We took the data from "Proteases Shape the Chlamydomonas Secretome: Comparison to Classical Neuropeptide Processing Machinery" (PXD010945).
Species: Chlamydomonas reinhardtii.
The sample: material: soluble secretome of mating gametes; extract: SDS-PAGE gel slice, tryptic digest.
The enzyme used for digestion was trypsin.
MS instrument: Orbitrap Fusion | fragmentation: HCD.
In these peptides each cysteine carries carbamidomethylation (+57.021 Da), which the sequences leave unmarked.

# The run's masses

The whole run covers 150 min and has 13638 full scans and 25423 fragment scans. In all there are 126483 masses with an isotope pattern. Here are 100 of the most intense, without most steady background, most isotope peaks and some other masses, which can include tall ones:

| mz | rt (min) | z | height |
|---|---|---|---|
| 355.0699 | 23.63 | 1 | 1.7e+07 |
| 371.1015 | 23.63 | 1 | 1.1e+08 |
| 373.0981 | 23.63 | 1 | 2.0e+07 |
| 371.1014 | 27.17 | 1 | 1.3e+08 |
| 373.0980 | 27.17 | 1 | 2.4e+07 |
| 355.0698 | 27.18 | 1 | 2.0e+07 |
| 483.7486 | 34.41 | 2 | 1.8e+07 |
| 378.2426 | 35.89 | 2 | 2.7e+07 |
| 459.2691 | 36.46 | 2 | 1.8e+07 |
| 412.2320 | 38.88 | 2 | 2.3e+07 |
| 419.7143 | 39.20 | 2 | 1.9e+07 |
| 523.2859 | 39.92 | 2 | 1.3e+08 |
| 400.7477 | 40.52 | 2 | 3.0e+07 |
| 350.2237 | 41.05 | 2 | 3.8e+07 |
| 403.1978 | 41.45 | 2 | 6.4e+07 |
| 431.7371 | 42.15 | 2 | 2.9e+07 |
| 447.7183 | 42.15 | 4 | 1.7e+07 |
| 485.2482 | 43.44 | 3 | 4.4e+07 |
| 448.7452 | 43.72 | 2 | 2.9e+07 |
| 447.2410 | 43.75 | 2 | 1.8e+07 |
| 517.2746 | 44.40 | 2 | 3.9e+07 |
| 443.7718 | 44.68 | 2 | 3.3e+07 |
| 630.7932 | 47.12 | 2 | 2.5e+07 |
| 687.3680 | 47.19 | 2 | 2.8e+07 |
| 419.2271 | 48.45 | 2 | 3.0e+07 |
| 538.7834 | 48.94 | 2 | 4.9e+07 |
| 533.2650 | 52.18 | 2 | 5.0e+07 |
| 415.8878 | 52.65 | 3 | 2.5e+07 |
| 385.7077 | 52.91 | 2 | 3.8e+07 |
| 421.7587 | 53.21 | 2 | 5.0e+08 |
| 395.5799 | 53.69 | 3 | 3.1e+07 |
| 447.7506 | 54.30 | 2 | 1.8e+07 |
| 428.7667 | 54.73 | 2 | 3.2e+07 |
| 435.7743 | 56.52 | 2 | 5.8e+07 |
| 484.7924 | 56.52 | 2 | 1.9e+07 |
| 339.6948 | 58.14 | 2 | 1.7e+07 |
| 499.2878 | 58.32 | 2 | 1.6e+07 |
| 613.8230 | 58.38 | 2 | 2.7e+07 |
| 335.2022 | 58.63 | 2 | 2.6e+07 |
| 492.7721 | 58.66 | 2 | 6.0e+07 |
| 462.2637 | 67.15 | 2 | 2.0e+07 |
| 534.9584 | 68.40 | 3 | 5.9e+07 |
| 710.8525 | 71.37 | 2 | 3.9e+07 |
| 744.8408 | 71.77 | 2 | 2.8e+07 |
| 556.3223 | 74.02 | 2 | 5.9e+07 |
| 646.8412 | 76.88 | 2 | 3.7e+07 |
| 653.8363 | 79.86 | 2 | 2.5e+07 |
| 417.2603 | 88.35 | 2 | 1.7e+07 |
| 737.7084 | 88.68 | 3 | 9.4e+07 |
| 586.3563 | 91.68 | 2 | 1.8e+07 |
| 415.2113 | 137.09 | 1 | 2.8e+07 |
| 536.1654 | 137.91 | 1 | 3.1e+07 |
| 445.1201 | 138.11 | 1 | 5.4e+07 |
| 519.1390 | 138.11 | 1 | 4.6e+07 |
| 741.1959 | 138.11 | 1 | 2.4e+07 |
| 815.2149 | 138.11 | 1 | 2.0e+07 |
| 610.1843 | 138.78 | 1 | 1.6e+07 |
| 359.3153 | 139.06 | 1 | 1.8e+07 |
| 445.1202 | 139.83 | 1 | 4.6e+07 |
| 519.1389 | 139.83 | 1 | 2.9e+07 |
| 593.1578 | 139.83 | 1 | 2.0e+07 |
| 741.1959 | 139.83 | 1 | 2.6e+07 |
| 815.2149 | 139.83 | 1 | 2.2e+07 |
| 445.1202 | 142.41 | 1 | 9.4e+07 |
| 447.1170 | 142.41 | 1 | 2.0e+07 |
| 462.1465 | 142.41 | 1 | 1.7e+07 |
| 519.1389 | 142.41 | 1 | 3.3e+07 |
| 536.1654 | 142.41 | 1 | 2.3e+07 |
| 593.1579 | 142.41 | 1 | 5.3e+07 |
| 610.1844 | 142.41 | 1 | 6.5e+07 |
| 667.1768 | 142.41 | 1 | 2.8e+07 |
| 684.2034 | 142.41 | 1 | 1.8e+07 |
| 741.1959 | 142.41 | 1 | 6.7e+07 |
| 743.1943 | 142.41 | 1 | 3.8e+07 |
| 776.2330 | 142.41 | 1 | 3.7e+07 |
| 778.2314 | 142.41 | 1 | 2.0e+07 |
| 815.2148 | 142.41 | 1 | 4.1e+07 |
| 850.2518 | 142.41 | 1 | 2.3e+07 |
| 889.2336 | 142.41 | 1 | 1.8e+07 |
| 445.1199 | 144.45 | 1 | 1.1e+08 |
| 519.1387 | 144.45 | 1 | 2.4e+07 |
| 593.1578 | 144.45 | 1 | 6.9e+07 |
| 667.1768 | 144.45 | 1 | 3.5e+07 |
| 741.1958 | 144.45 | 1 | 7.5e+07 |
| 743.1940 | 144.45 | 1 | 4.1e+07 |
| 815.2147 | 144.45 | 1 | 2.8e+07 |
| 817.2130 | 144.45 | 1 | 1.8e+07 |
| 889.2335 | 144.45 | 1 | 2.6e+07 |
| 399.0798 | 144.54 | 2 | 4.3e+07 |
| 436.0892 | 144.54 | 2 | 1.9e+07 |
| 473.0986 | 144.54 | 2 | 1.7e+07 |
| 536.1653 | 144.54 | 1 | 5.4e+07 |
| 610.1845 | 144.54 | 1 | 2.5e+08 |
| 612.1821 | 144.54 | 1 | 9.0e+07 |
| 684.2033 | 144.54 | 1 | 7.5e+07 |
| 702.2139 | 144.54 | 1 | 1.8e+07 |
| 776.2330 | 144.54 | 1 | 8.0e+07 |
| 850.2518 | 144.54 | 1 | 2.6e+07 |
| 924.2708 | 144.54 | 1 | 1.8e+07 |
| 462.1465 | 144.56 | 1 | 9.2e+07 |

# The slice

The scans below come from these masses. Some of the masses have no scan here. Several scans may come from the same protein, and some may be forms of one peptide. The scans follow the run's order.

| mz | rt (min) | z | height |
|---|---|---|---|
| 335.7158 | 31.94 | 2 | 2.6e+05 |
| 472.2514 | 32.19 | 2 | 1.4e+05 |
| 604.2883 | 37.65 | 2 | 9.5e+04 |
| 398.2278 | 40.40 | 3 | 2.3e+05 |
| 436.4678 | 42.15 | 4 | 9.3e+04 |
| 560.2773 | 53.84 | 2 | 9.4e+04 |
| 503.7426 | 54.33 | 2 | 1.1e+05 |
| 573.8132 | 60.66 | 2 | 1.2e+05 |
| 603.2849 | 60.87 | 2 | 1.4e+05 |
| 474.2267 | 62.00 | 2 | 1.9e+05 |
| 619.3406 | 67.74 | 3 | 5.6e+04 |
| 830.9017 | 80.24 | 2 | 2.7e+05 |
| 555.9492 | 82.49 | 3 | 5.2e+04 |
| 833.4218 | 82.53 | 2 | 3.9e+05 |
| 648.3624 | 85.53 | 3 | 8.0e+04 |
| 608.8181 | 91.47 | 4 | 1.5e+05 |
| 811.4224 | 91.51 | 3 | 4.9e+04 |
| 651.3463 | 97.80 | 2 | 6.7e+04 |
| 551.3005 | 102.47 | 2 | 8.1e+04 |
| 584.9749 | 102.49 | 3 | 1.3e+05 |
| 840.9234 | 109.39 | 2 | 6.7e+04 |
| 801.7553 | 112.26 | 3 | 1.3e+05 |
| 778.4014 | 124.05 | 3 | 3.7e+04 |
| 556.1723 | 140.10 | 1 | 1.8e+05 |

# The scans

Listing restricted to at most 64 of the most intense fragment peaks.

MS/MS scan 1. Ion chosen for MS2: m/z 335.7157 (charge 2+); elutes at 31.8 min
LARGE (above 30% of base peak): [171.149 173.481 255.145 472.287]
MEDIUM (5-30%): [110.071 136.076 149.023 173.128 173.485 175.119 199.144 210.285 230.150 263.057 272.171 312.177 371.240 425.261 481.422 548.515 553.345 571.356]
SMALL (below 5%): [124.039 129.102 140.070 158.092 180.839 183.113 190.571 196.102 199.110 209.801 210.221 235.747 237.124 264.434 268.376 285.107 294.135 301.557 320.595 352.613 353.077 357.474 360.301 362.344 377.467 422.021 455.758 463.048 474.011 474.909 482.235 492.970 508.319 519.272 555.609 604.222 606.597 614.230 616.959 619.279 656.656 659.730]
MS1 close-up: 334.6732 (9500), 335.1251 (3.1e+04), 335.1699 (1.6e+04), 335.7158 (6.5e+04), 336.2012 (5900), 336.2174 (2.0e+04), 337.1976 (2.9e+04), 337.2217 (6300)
Candidate: none found

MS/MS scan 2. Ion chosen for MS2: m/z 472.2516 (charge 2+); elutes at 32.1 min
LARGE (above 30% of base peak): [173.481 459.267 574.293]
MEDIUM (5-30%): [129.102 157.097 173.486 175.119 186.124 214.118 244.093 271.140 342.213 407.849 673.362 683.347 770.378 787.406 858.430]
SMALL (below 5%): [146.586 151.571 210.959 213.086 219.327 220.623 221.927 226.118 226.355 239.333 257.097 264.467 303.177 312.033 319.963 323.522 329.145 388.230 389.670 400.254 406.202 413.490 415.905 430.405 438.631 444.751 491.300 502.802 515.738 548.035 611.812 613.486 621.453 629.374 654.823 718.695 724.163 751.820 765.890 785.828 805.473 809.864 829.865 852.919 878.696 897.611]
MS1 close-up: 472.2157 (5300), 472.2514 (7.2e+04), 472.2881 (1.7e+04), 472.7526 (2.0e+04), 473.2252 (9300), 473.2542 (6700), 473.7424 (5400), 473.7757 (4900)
Candidate: GVNVDGVQR [99%]
From: Carbohydrate kinase PfkB domain-containing protein (CHLRE_13g561850v5, A0A2K3CZ34)
Explained peaks:
129.10 → a(2)
157.10 → b(2)
175.12 → y(1)
271.14 → b(3)
303.18 → y(2)
329.15 → int. NVD
459.27 → y(4)
574.29 → y(5)
673.36 → y(6)
770.38 → y(7)-NH3
787.41 → y(7)

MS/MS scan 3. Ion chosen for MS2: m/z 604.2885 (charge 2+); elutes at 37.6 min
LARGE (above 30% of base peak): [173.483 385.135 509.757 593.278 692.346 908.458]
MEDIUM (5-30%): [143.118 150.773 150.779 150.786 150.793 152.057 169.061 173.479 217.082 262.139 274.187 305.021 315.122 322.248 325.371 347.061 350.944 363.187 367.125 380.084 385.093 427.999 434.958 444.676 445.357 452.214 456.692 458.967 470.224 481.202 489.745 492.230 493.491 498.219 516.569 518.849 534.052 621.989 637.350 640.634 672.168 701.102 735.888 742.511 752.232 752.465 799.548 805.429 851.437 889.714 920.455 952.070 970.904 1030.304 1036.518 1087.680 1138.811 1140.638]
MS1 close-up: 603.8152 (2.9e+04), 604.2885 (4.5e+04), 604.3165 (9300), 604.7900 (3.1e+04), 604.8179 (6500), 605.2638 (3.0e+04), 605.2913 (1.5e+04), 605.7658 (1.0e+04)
Candidate: EGTDIVTETDK [99%]
From: Inositol-1-monophosphatase (CHLRE_02g085900v5, A8I8K4)
Explained peaks:
169.06 → b(2)-H2O
262.14 → y(2)
363.19 → y(3)
385.14 → b(4)-H2O
452.21 → y(8)-NH3²⁺
492.23 → y(4)
498.22 → b(5)-H2O
593.28 → y(5)
692.35 → y(6)
805.43 → y(7)
920.46 → y(8)

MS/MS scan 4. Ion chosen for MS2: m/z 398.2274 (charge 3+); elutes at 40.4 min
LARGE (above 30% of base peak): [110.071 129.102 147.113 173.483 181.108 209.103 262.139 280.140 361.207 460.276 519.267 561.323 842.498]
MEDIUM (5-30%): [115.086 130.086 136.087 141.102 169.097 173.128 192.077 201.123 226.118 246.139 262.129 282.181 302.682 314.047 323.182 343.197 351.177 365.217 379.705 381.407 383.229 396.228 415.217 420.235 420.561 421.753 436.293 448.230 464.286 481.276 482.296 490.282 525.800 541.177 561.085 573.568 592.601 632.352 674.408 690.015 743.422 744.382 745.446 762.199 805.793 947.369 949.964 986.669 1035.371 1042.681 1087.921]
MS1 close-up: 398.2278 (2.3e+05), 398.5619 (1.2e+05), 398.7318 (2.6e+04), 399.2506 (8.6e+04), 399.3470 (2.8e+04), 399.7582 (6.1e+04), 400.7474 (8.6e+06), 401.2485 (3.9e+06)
Candidate: AAAHPAITVVDK [99%]
From: Haloacid dehalogenase (CHLRE_06g278117v5, A0A2K3DNW2)
Explained peaks:
110.07 → Imm-H
115.09 → a(2)
129.10 → y(1)-H2O
130.09 → y(1)-NH3
141.10 → int. PA-CO
147.11 → y(1)
169.10 → int. PA
173.13 → int. TV-CO
181.11 → y(3)²⁺
201.12 → int. TV
209.10 → int. AH
262.14 → y(2)
280.14 → int. AAH
282.18 → int. PAI
323.18 → a(4)
343.20 → y(3)-H2O
351.18 → b(4)
361.21 → y(3)
383.23 → int. PAIT
415.22 → int. TVVD
420.24 → a(5)
421.75 → y(8)²⁺
448.23 → b(5)
460.28 → y(4)
481.28 → y(9)-H2O²⁺
482.30 → int. PAITV
490.28 → y(9)²⁺
519.27 → b(6)
525.80 → y(10)²⁺
561.32 → y(5)
632.35 → b(7)
674.41 → y(6)
745.45 → y(7)
842.50 → y(8)

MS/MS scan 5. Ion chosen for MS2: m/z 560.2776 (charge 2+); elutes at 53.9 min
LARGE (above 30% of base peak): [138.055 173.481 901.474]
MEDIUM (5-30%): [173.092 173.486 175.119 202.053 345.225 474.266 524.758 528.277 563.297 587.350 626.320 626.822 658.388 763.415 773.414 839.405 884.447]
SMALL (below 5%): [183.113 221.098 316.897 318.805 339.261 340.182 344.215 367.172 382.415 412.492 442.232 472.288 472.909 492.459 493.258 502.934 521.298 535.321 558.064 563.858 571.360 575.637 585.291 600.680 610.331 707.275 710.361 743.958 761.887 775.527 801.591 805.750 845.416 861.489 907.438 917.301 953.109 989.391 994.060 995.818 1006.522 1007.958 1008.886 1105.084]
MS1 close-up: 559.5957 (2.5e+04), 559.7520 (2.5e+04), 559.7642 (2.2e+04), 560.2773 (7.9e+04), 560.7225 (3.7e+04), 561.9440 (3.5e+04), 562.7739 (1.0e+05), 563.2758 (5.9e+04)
Candidate: AM[+15.9949]QDALEGLR [99%]
From: Isocitrate lyase (CHLRE_03g149250v5, A0A2K3DVM0)
Explained peaks:
175.12 → y(1)
345.23 → y(3)
442.23 → y(8)-H2O²⁺
474.27 → y(4)
524.76 → y(9)²⁺
528.28 → parent-CH4SO²⁺
587.35 → y(5)
658.39 → y(6)
773.41 → y(7)
884.45 → y(8)-NH3
901.47 → y(8)

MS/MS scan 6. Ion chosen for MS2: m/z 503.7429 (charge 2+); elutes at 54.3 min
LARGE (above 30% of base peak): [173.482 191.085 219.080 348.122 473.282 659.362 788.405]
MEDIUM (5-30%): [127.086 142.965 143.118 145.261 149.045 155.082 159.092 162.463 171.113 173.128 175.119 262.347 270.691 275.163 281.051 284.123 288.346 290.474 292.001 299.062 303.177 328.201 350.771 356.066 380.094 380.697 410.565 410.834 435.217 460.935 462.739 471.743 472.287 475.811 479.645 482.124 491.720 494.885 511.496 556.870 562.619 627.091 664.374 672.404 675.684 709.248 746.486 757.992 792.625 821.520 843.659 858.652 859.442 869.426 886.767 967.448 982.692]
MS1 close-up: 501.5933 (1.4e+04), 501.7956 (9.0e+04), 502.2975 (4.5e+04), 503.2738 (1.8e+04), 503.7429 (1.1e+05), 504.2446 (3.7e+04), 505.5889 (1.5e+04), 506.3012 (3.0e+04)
Candidate: M[+15.9949]AEWGLQR [99%]
From: Haloacid dehalogenase (CHLRE_06g278117v5, A0A2K3DNW2)
Explained peaks:
143.12 → int. GL-CO
155.08 → b(2)-CH4SO
159.09 → Imm-W
171.11 → int. GL
175.12 → y(1)
191.09 → a(2)
219.08 → b(2)
284.12 → b(3)-CH4SO
303.18 → y(2)
348.12 → b(3)
471.74 → parent-CH4SO²⁺
473.28 → y(4)
659.36 → y(5)
788.41 → y(6)
859.44 → y(7)

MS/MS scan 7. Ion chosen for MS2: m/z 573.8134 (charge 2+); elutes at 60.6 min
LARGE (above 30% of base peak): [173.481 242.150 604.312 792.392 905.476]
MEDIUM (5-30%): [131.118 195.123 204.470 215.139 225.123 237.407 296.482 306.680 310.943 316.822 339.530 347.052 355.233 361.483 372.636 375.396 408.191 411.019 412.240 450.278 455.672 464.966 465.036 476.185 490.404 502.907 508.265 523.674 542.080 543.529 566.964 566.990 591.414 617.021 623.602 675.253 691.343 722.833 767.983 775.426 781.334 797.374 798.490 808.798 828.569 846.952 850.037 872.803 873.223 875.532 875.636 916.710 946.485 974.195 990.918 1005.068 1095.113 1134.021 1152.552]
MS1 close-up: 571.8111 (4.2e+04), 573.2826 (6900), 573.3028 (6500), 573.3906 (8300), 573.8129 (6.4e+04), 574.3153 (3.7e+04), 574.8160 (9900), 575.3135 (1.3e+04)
Candidate: LQLTSPVCTK [99%]
From: Elongation factor Tu, chloroplastic (CHLRE_02g098450v5, A8I232)
Explained peaks:
225.12 → b(2)-NH3
242.15 → b(2)
355.23 → b(3)
408.19 → y(3)
508.27 → y(9)-H2O²⁺
604.31 → y(5)
691.34 → y(6)
792.39 → y(7)
905.48 → y(8)

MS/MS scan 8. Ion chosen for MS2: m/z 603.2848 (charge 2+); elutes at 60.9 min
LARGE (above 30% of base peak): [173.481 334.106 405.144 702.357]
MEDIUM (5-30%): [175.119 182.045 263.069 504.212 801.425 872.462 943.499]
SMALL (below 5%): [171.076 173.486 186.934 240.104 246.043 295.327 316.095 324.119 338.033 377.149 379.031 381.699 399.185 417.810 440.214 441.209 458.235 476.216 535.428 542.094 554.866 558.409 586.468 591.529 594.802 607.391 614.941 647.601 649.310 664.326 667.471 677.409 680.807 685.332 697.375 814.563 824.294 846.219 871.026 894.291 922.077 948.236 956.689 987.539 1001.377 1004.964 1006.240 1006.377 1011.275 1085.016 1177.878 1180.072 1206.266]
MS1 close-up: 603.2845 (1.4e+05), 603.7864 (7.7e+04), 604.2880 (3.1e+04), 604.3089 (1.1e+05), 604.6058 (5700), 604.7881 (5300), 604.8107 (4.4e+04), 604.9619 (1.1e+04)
Candidate: DM[+15.9949]AAVPFPADR [99%]
From: Haloacid dehalogenase (CHLRE_06g278117v5, A0A2K3DNW2)
Explained peaks:
175.12 → y(1)
263.07 → b(2)
316.10 → b(3)-H2O
334.11 → b(3)
377.15 → a(4)
405.14 → b(4)
440.21 → b(5)-CH4SO
441.21 → y(4)-NH3
458.24 → y(4)
476.22 → a(5)
504.21 → b(5)
685.33 → y(6)-NH3
702.36 → y(6)
801.43 → y(7)
872.46 → y(8)
943.50 → y(9)

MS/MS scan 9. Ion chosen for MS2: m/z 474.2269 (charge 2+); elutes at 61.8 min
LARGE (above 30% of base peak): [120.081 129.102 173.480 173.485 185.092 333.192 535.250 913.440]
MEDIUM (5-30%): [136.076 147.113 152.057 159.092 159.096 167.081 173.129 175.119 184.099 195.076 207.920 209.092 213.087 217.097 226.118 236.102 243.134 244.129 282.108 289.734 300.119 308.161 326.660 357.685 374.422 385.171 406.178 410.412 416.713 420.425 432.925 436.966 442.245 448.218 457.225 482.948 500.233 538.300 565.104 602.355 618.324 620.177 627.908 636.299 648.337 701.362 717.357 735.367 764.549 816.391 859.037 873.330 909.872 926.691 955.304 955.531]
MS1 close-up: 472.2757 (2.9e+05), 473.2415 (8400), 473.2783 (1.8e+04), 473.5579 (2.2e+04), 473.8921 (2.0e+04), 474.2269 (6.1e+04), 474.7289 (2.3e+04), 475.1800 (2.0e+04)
Candidate: DPSLSDWK [99%]
From: Haloacid dehalogenase (CHLRE_06g278117v5, A0A2K3DNW2)
Explained peaks:
129.10 → y(1)-H2O
147.11 → y(1)
159.09 → Imm-W
185.09 → a(2)
195.08 → b(2)-H2O
213.09 → b(2)
282.11 → b(3)-H2O
300.12 → b(3)
333.19 → y(2)
416.71 → y(7)²⁺
448.22 → y(3)
500.23 → b(5)
535.25 → y(4)
648.34 → y(5)
717.36 → y(6)-H2O
735.37 → y(6)
Likely co-fragmented peptide: FDDKPDYSYLR, charge 3, m/z 473.56; its peaks: y(1) 175.12, y(4) 538.30, y(5) 701.36, y(6) 816.39, y(7) 913.44

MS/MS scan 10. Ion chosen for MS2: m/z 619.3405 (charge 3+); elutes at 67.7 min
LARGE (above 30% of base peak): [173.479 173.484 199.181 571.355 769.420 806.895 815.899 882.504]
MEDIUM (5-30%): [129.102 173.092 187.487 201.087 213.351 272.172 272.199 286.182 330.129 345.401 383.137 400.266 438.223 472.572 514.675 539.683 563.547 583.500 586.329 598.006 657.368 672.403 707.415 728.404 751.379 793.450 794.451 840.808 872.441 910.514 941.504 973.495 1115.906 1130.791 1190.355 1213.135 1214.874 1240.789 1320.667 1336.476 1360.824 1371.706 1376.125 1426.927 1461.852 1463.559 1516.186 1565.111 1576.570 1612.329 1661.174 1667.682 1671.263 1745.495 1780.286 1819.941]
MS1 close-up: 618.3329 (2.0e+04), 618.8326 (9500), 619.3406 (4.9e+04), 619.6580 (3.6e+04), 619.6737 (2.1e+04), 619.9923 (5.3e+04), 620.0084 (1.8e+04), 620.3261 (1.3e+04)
Candidate: KAAQLGAEIVM[+15.9949]AAADKPR [90%]
From: Inositol-1-monophosphatase (CHLRE_02g085900v5, A8I8K4)
Explained peaks:
272.17 → y(2)
400.27 → y(3)
438.22 → y(8)²⁺
586.33 → y(5)
598.01 → parent-CH4SO³⁺
657.37 → y(6)
728.40 → y(7)
769.42 → b(8)
882.50 → b(9)
910.51 → y(9)-CH4SO

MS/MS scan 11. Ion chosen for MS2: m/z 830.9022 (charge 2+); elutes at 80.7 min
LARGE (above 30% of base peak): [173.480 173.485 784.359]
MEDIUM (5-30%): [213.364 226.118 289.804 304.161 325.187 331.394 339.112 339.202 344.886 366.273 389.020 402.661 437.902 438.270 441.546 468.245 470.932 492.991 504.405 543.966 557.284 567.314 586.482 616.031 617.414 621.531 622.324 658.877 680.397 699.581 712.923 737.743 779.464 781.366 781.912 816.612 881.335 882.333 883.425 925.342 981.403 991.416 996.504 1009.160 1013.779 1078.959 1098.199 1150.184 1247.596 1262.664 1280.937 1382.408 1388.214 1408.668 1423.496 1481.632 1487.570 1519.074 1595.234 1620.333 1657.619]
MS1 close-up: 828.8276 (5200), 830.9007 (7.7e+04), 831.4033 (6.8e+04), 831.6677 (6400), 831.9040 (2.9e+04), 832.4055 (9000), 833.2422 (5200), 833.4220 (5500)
Candidate: no reliable match

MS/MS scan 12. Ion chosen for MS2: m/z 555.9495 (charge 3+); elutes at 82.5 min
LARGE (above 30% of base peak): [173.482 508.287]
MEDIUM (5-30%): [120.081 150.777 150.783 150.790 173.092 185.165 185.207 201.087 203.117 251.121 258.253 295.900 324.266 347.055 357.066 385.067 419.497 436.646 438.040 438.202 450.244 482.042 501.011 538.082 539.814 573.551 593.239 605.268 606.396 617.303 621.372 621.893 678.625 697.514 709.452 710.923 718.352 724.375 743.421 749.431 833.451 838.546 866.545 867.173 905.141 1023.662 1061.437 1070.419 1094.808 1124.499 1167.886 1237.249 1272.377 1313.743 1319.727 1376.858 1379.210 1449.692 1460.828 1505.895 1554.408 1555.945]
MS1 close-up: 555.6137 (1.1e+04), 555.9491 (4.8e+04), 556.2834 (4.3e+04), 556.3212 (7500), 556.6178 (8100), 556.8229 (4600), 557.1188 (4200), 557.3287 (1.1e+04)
Candidate: NQGAFVDGQQIFVSR [90%]
From: Inositol-1-monophosphatase (CHLRE_02g085900v5, A8I8K4)
Explained peaks:
120.08 → Imm-F
508.29 → y(4)
617.30 → b(6)
621.37 → y(5)
749.43 → y(6)

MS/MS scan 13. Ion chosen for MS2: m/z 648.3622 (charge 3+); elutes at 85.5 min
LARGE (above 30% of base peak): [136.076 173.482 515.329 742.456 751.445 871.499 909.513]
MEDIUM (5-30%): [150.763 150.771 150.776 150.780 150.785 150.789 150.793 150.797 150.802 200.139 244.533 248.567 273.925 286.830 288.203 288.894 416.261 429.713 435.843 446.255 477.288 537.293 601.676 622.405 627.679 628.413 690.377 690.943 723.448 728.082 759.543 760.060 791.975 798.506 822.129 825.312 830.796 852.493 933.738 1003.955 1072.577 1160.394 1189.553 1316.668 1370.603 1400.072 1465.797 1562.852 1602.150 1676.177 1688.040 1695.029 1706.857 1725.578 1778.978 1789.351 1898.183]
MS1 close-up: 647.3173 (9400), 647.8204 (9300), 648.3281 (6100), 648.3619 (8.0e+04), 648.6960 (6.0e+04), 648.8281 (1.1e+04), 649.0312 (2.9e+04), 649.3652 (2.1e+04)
Candidate: AVRPVVETGYENIVQIR [99%]
From: Haloacid dehalogenase (CHLRE_06g278117v5, A0A2K3DNW2)
Explained peaks:
136.08 → Imm-Y
288.20 → y(2)
416.26 → y(3)
446.26 → b(9)-H2O²⁺
515.33 → y(4)
537.29 → y(9)-H2O²⁺
622.41 → b(6)
628.41 → y(5)
723.45 → a(7)
742.46 → y(6)
751.45 → b(7)
852.49 → b(8)
871.50 → y(7)
909.51 → b(9)
1072.58 → b(10)

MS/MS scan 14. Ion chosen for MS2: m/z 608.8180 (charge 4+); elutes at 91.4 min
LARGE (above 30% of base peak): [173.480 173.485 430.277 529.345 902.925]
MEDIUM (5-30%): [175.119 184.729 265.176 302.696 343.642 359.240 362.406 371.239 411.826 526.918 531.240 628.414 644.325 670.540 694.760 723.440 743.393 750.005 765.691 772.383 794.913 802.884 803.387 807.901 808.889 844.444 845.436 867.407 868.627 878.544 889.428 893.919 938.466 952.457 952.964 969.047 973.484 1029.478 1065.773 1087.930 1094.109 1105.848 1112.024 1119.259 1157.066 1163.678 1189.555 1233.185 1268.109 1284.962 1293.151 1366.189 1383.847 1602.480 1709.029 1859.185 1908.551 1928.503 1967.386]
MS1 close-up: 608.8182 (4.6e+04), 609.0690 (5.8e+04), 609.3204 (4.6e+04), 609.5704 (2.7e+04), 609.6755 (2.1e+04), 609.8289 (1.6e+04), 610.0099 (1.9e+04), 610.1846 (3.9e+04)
Candidate: KEGTDIVTETDKASEEAVVAAIR [99%]
From: Inositol-1-monophosphatase (CHLRE_02g085900v5, A8I8K4)
Explained peaks:
175.12 → y(1)
265.18 → y(5)²⁺
359.24 → y(3)
430.28 → y(4)
529.35 → y(5)
531.24 → b(5)
628.41 → y(6)
644.33 → b(6)
743.39 → b(7)
794.91 → y(15)²⁺
802.88 → b(15)²⁺
803.39 → b(15)²⁺ M+1
844.44 → b(8)
845.44 → y(16)²⁺
867.41 → b(16)²⁺
893.92 → b(17)-H2O²⁺
902.93 → b(17)²⁺
952.46 → b(18)²⁺
952.96 → b(18)²⁺ M+1
973.48 → b(9)
1189.56 → b(11)

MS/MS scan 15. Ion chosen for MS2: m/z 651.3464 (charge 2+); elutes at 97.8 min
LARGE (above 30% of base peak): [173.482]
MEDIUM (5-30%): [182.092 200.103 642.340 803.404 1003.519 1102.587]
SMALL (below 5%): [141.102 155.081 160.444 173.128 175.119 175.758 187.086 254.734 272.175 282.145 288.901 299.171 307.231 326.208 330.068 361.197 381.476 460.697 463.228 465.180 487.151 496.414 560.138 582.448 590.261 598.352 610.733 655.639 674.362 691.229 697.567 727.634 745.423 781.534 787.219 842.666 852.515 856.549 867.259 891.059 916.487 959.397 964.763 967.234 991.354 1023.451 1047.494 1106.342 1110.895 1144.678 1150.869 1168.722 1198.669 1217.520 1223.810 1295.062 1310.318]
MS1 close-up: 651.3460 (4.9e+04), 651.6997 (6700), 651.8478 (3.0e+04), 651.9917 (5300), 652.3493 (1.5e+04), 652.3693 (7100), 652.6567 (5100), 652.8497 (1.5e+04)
Candidate: QAVSLEEALWR [99%]
From: Isocitrate lyase (CHLRE_03g149250v5, A0A2K3DVM0)
Explained peaks:
175.12 → y(1)
182.09 → b(2)-H2O
200.10 → b(2)
282.15 → b(3)-NH3
299.17 → b(3)
361.20 → y(2)
642.34 → parent-H2O²⁺
674.36 → y(5)
803.40 → y(6)
916.49 → y(7)
1003.52 → y(8)
1102.59 → y(9)

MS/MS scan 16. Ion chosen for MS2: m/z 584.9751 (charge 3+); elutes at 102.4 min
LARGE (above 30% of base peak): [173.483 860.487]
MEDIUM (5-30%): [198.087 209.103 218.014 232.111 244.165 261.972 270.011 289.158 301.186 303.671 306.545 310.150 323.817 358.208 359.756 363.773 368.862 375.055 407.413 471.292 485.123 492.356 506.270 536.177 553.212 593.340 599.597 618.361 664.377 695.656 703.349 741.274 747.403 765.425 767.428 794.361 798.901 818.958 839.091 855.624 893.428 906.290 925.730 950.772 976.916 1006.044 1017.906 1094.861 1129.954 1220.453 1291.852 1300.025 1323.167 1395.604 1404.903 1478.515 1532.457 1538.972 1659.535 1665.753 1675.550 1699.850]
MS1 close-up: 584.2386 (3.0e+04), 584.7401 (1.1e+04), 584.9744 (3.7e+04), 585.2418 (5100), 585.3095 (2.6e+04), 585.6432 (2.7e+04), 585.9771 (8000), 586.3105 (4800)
Candidate: HATPVAGCVIEFLGGPK [99%]
From: Inositol-1-monophosphatase (CHLRE_02g085900v5, A8I8K4)
Explained peaks:
209.10 → b(2)
244.17 → y(2)
289.16 → b(6)²⁺
301.19 → y(3)
310.15 → b(3)
358.21 → y(4)
471.29 → y(5)
506.27 → b(5)
618.36 → y(6)
747.40 → y(7)
794.36 → b(8)
860.49 → y(8)
893.43 → b(9)

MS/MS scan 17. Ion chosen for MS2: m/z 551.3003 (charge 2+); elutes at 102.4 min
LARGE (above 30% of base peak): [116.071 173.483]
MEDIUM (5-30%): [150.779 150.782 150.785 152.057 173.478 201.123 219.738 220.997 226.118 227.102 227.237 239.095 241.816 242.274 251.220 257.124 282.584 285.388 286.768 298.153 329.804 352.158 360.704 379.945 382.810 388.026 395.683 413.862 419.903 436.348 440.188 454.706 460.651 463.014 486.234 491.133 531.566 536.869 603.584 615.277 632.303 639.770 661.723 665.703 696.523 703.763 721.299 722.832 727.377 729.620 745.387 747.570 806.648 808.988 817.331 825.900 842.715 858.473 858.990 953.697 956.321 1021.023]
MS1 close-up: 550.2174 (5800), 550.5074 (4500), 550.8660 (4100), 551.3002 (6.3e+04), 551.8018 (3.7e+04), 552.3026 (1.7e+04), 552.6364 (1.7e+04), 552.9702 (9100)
Candidate: QQFVELLQP [99%]
From: Haloacid dehalogenase (CHLRE_06g278117v5, A0A2K3DNW2)
Explained peaks:
116.07 → y(1)
226.12 → y(2)-H2O
227.10 → y(2)-NH3
257.12 → b(2)
486.23 → b(4)-NH3
615.28 → b(5)-NH3
632.30 → b(5)
727.38 → b(6)-H2O
745.39 → b(6)
858.47 → b(7)

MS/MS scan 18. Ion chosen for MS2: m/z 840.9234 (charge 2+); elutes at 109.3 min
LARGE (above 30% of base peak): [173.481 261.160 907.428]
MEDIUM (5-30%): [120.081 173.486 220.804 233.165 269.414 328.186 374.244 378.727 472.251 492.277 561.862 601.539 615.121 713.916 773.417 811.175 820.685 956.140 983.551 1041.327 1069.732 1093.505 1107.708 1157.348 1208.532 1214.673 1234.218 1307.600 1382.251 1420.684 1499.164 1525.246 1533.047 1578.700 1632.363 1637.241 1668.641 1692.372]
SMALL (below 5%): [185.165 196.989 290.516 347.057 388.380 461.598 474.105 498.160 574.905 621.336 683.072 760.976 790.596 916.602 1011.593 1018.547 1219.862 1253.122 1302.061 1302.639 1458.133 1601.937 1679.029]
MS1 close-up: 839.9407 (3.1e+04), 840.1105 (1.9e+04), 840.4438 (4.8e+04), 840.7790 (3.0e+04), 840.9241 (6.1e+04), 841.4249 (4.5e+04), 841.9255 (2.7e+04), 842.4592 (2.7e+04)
Candidate: LFLVDWGYNTPAER [90%]
From: Haloacid dehalogenase (CHLRE_06g278117v5, A0A2K3DNW2)
Explained peaks:
120.08 → Imm-F
233.17 → a(2)
261.16 → b(2)
328.19 → int. LVD
374.24 → b(3)
472.25 → y(4)
907.43 → y(8)
1093.51 → y(9)
1208.53 → y(10)
1307.60 → y(11)
1420.68 → y(12)

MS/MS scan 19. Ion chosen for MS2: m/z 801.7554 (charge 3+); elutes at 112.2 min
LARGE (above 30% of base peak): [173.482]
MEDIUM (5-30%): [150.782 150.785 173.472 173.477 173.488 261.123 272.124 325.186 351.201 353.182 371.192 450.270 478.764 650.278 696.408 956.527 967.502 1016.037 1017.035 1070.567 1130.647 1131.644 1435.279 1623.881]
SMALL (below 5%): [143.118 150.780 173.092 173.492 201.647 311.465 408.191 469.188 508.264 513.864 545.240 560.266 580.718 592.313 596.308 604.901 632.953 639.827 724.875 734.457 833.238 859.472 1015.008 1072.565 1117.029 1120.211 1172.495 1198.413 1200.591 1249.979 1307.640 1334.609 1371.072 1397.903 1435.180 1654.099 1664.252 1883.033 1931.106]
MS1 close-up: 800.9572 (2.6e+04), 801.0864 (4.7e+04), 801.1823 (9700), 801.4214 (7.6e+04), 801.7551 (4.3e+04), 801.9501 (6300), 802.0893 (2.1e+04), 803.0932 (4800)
Candidate: no peptide assigned
Part of the spectrum fits: EAAVVYNKEDVLNPYFVVFGK, charge 3, m/z 801.09; its peaks: b(3) 272.12, y(3) 351.20, b(4) 371.19, y(4) 450.27, y(6) 696.41, y(7) 859.47, y(8) 956.53, y(9) 1070.57

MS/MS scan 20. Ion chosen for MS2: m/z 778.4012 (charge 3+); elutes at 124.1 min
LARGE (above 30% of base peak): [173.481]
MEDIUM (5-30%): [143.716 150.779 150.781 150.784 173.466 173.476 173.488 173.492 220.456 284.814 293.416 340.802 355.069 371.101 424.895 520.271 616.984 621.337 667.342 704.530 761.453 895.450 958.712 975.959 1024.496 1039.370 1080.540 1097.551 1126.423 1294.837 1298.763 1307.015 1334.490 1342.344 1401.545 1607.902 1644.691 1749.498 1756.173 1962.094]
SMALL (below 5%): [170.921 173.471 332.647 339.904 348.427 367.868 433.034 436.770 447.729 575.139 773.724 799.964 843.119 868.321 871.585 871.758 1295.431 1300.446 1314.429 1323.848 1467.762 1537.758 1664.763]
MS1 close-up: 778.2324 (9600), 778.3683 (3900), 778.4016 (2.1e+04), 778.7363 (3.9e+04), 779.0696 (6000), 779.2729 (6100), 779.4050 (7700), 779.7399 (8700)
Candidate: AGAIESQPTLELVEDLFNTSAK [60%]
From: Carbohydrate kinase PfkB domain-containing protein (CHLRE_13g561850v5, A0A2K3CZ34), if the peptide is right
Explained peaks:
520.27 → y(5)
667.34 → y(6)
895.45 → y(8)
1024.50 → y(9)
1097.55 → b(11)

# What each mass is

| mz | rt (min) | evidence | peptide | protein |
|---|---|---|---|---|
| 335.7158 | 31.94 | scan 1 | unknown | - |
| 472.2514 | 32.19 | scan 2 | GVNVDGVQR | Carbohydrate kinase PfkB domain-containing protein (A0A2K3CZ34) |
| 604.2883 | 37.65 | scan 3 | EGTDIVTETDK | Inositol-1-monophosphatase (A8I8K4) |
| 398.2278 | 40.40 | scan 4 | AAAHPAITVVDK | Haloacid dehalogenase (A0A2K3DNW2) |
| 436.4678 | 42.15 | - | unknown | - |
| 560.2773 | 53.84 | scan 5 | AM[+15.9949]QDALEGLR | Isocitrate lyase (A0A2K3DVM0) |
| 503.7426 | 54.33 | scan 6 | M[+15.9949]AEWGLQR | Haloacid dehalogenase (A0A2K3DNW2) |
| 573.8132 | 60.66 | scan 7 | LQLTSPVCTK | Elongation factor Tu, chloroplastic (A8I232) |
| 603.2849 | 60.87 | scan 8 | DM[+15.9949]AAVPFPADR | Haloacid dehalogenase (A0A2K3DNW2) |
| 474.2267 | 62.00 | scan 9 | DPSLSDWK | Haloacid dehalogenase (A0A2K3DNW2) |
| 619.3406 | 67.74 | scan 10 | KAAQLGAEIVM[+15.9949]AAADKPR | Inositol-1-monophosphatase (A8I8K4) |
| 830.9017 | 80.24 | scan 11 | unknown | - |
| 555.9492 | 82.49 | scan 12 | NQGAFVDGQQIFVSR | Inositol-1-monophosphatase (A8I8K4) |
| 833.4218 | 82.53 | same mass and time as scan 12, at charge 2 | NQGAFVDGQQIFVSR | Inositol-1-monophosphatase (A8I8K4) |
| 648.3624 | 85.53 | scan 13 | AVRPVVETGYENIVQIR | Haloacid dehalogenase (A0A2K3DNW2) |
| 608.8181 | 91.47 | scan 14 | KEGTDIVTETDKASEEAVVAAIR | Inositol-1-monophosphatase (A8I8K4) |
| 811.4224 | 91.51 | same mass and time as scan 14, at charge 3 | KEGTDIVTETDKASEEAVVAAIR | Inositol-1-monophosphatase (A8I8K4) |
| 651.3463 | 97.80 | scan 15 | QAVSLEEALWR | Isocitrate lyase (A0A2K3DVM0) |
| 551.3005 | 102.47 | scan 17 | QQFVELLQP | Haloacid dehalogenase (A0A2K3DNW2) |
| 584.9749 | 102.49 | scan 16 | HATPVAGCVIEFLGGPK | Inositol-1-monophosphatase (A8I8K4) |
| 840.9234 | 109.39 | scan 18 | LFLVDWGYNTPAER | Haloacid dehalogenase (A0A2K3DNW2) |
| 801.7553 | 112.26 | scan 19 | unknown | - |
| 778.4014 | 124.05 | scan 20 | AGAIESQPTLELVEDLFNTSAK (uncertain) | Carbohydrate kinase PfkB domain-containing protein (A0A2K3CZ34), if the peptide is right |
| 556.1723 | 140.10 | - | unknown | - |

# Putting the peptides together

- Scans 3, 10, 12, 14 and 16: 5 peptides of Inositol-1-monophosphatase (CHLRE_02g085900v5, A8I8K4). These scans cover residues 46-63, 68-90, 142-158 and 170-184 of its 329 residues.
- Scans 4, 6, 8, 9, 13, 17 and 18: 7 peptides of Haloacid dehalogenase (CHLRE_06g278117v5, A0A2K3DNW2). These scans cover residues 66-82, 105-112, 174-184, 228-249 and 252-272 of its 272 residues.
- Scans 5 and 15: 2 peptides of Isocitrate lyase (CHLRE_03g149250v5, A0A2K3DVM0). These scans cover residues 211-221 and 299-308 of its 542 residues.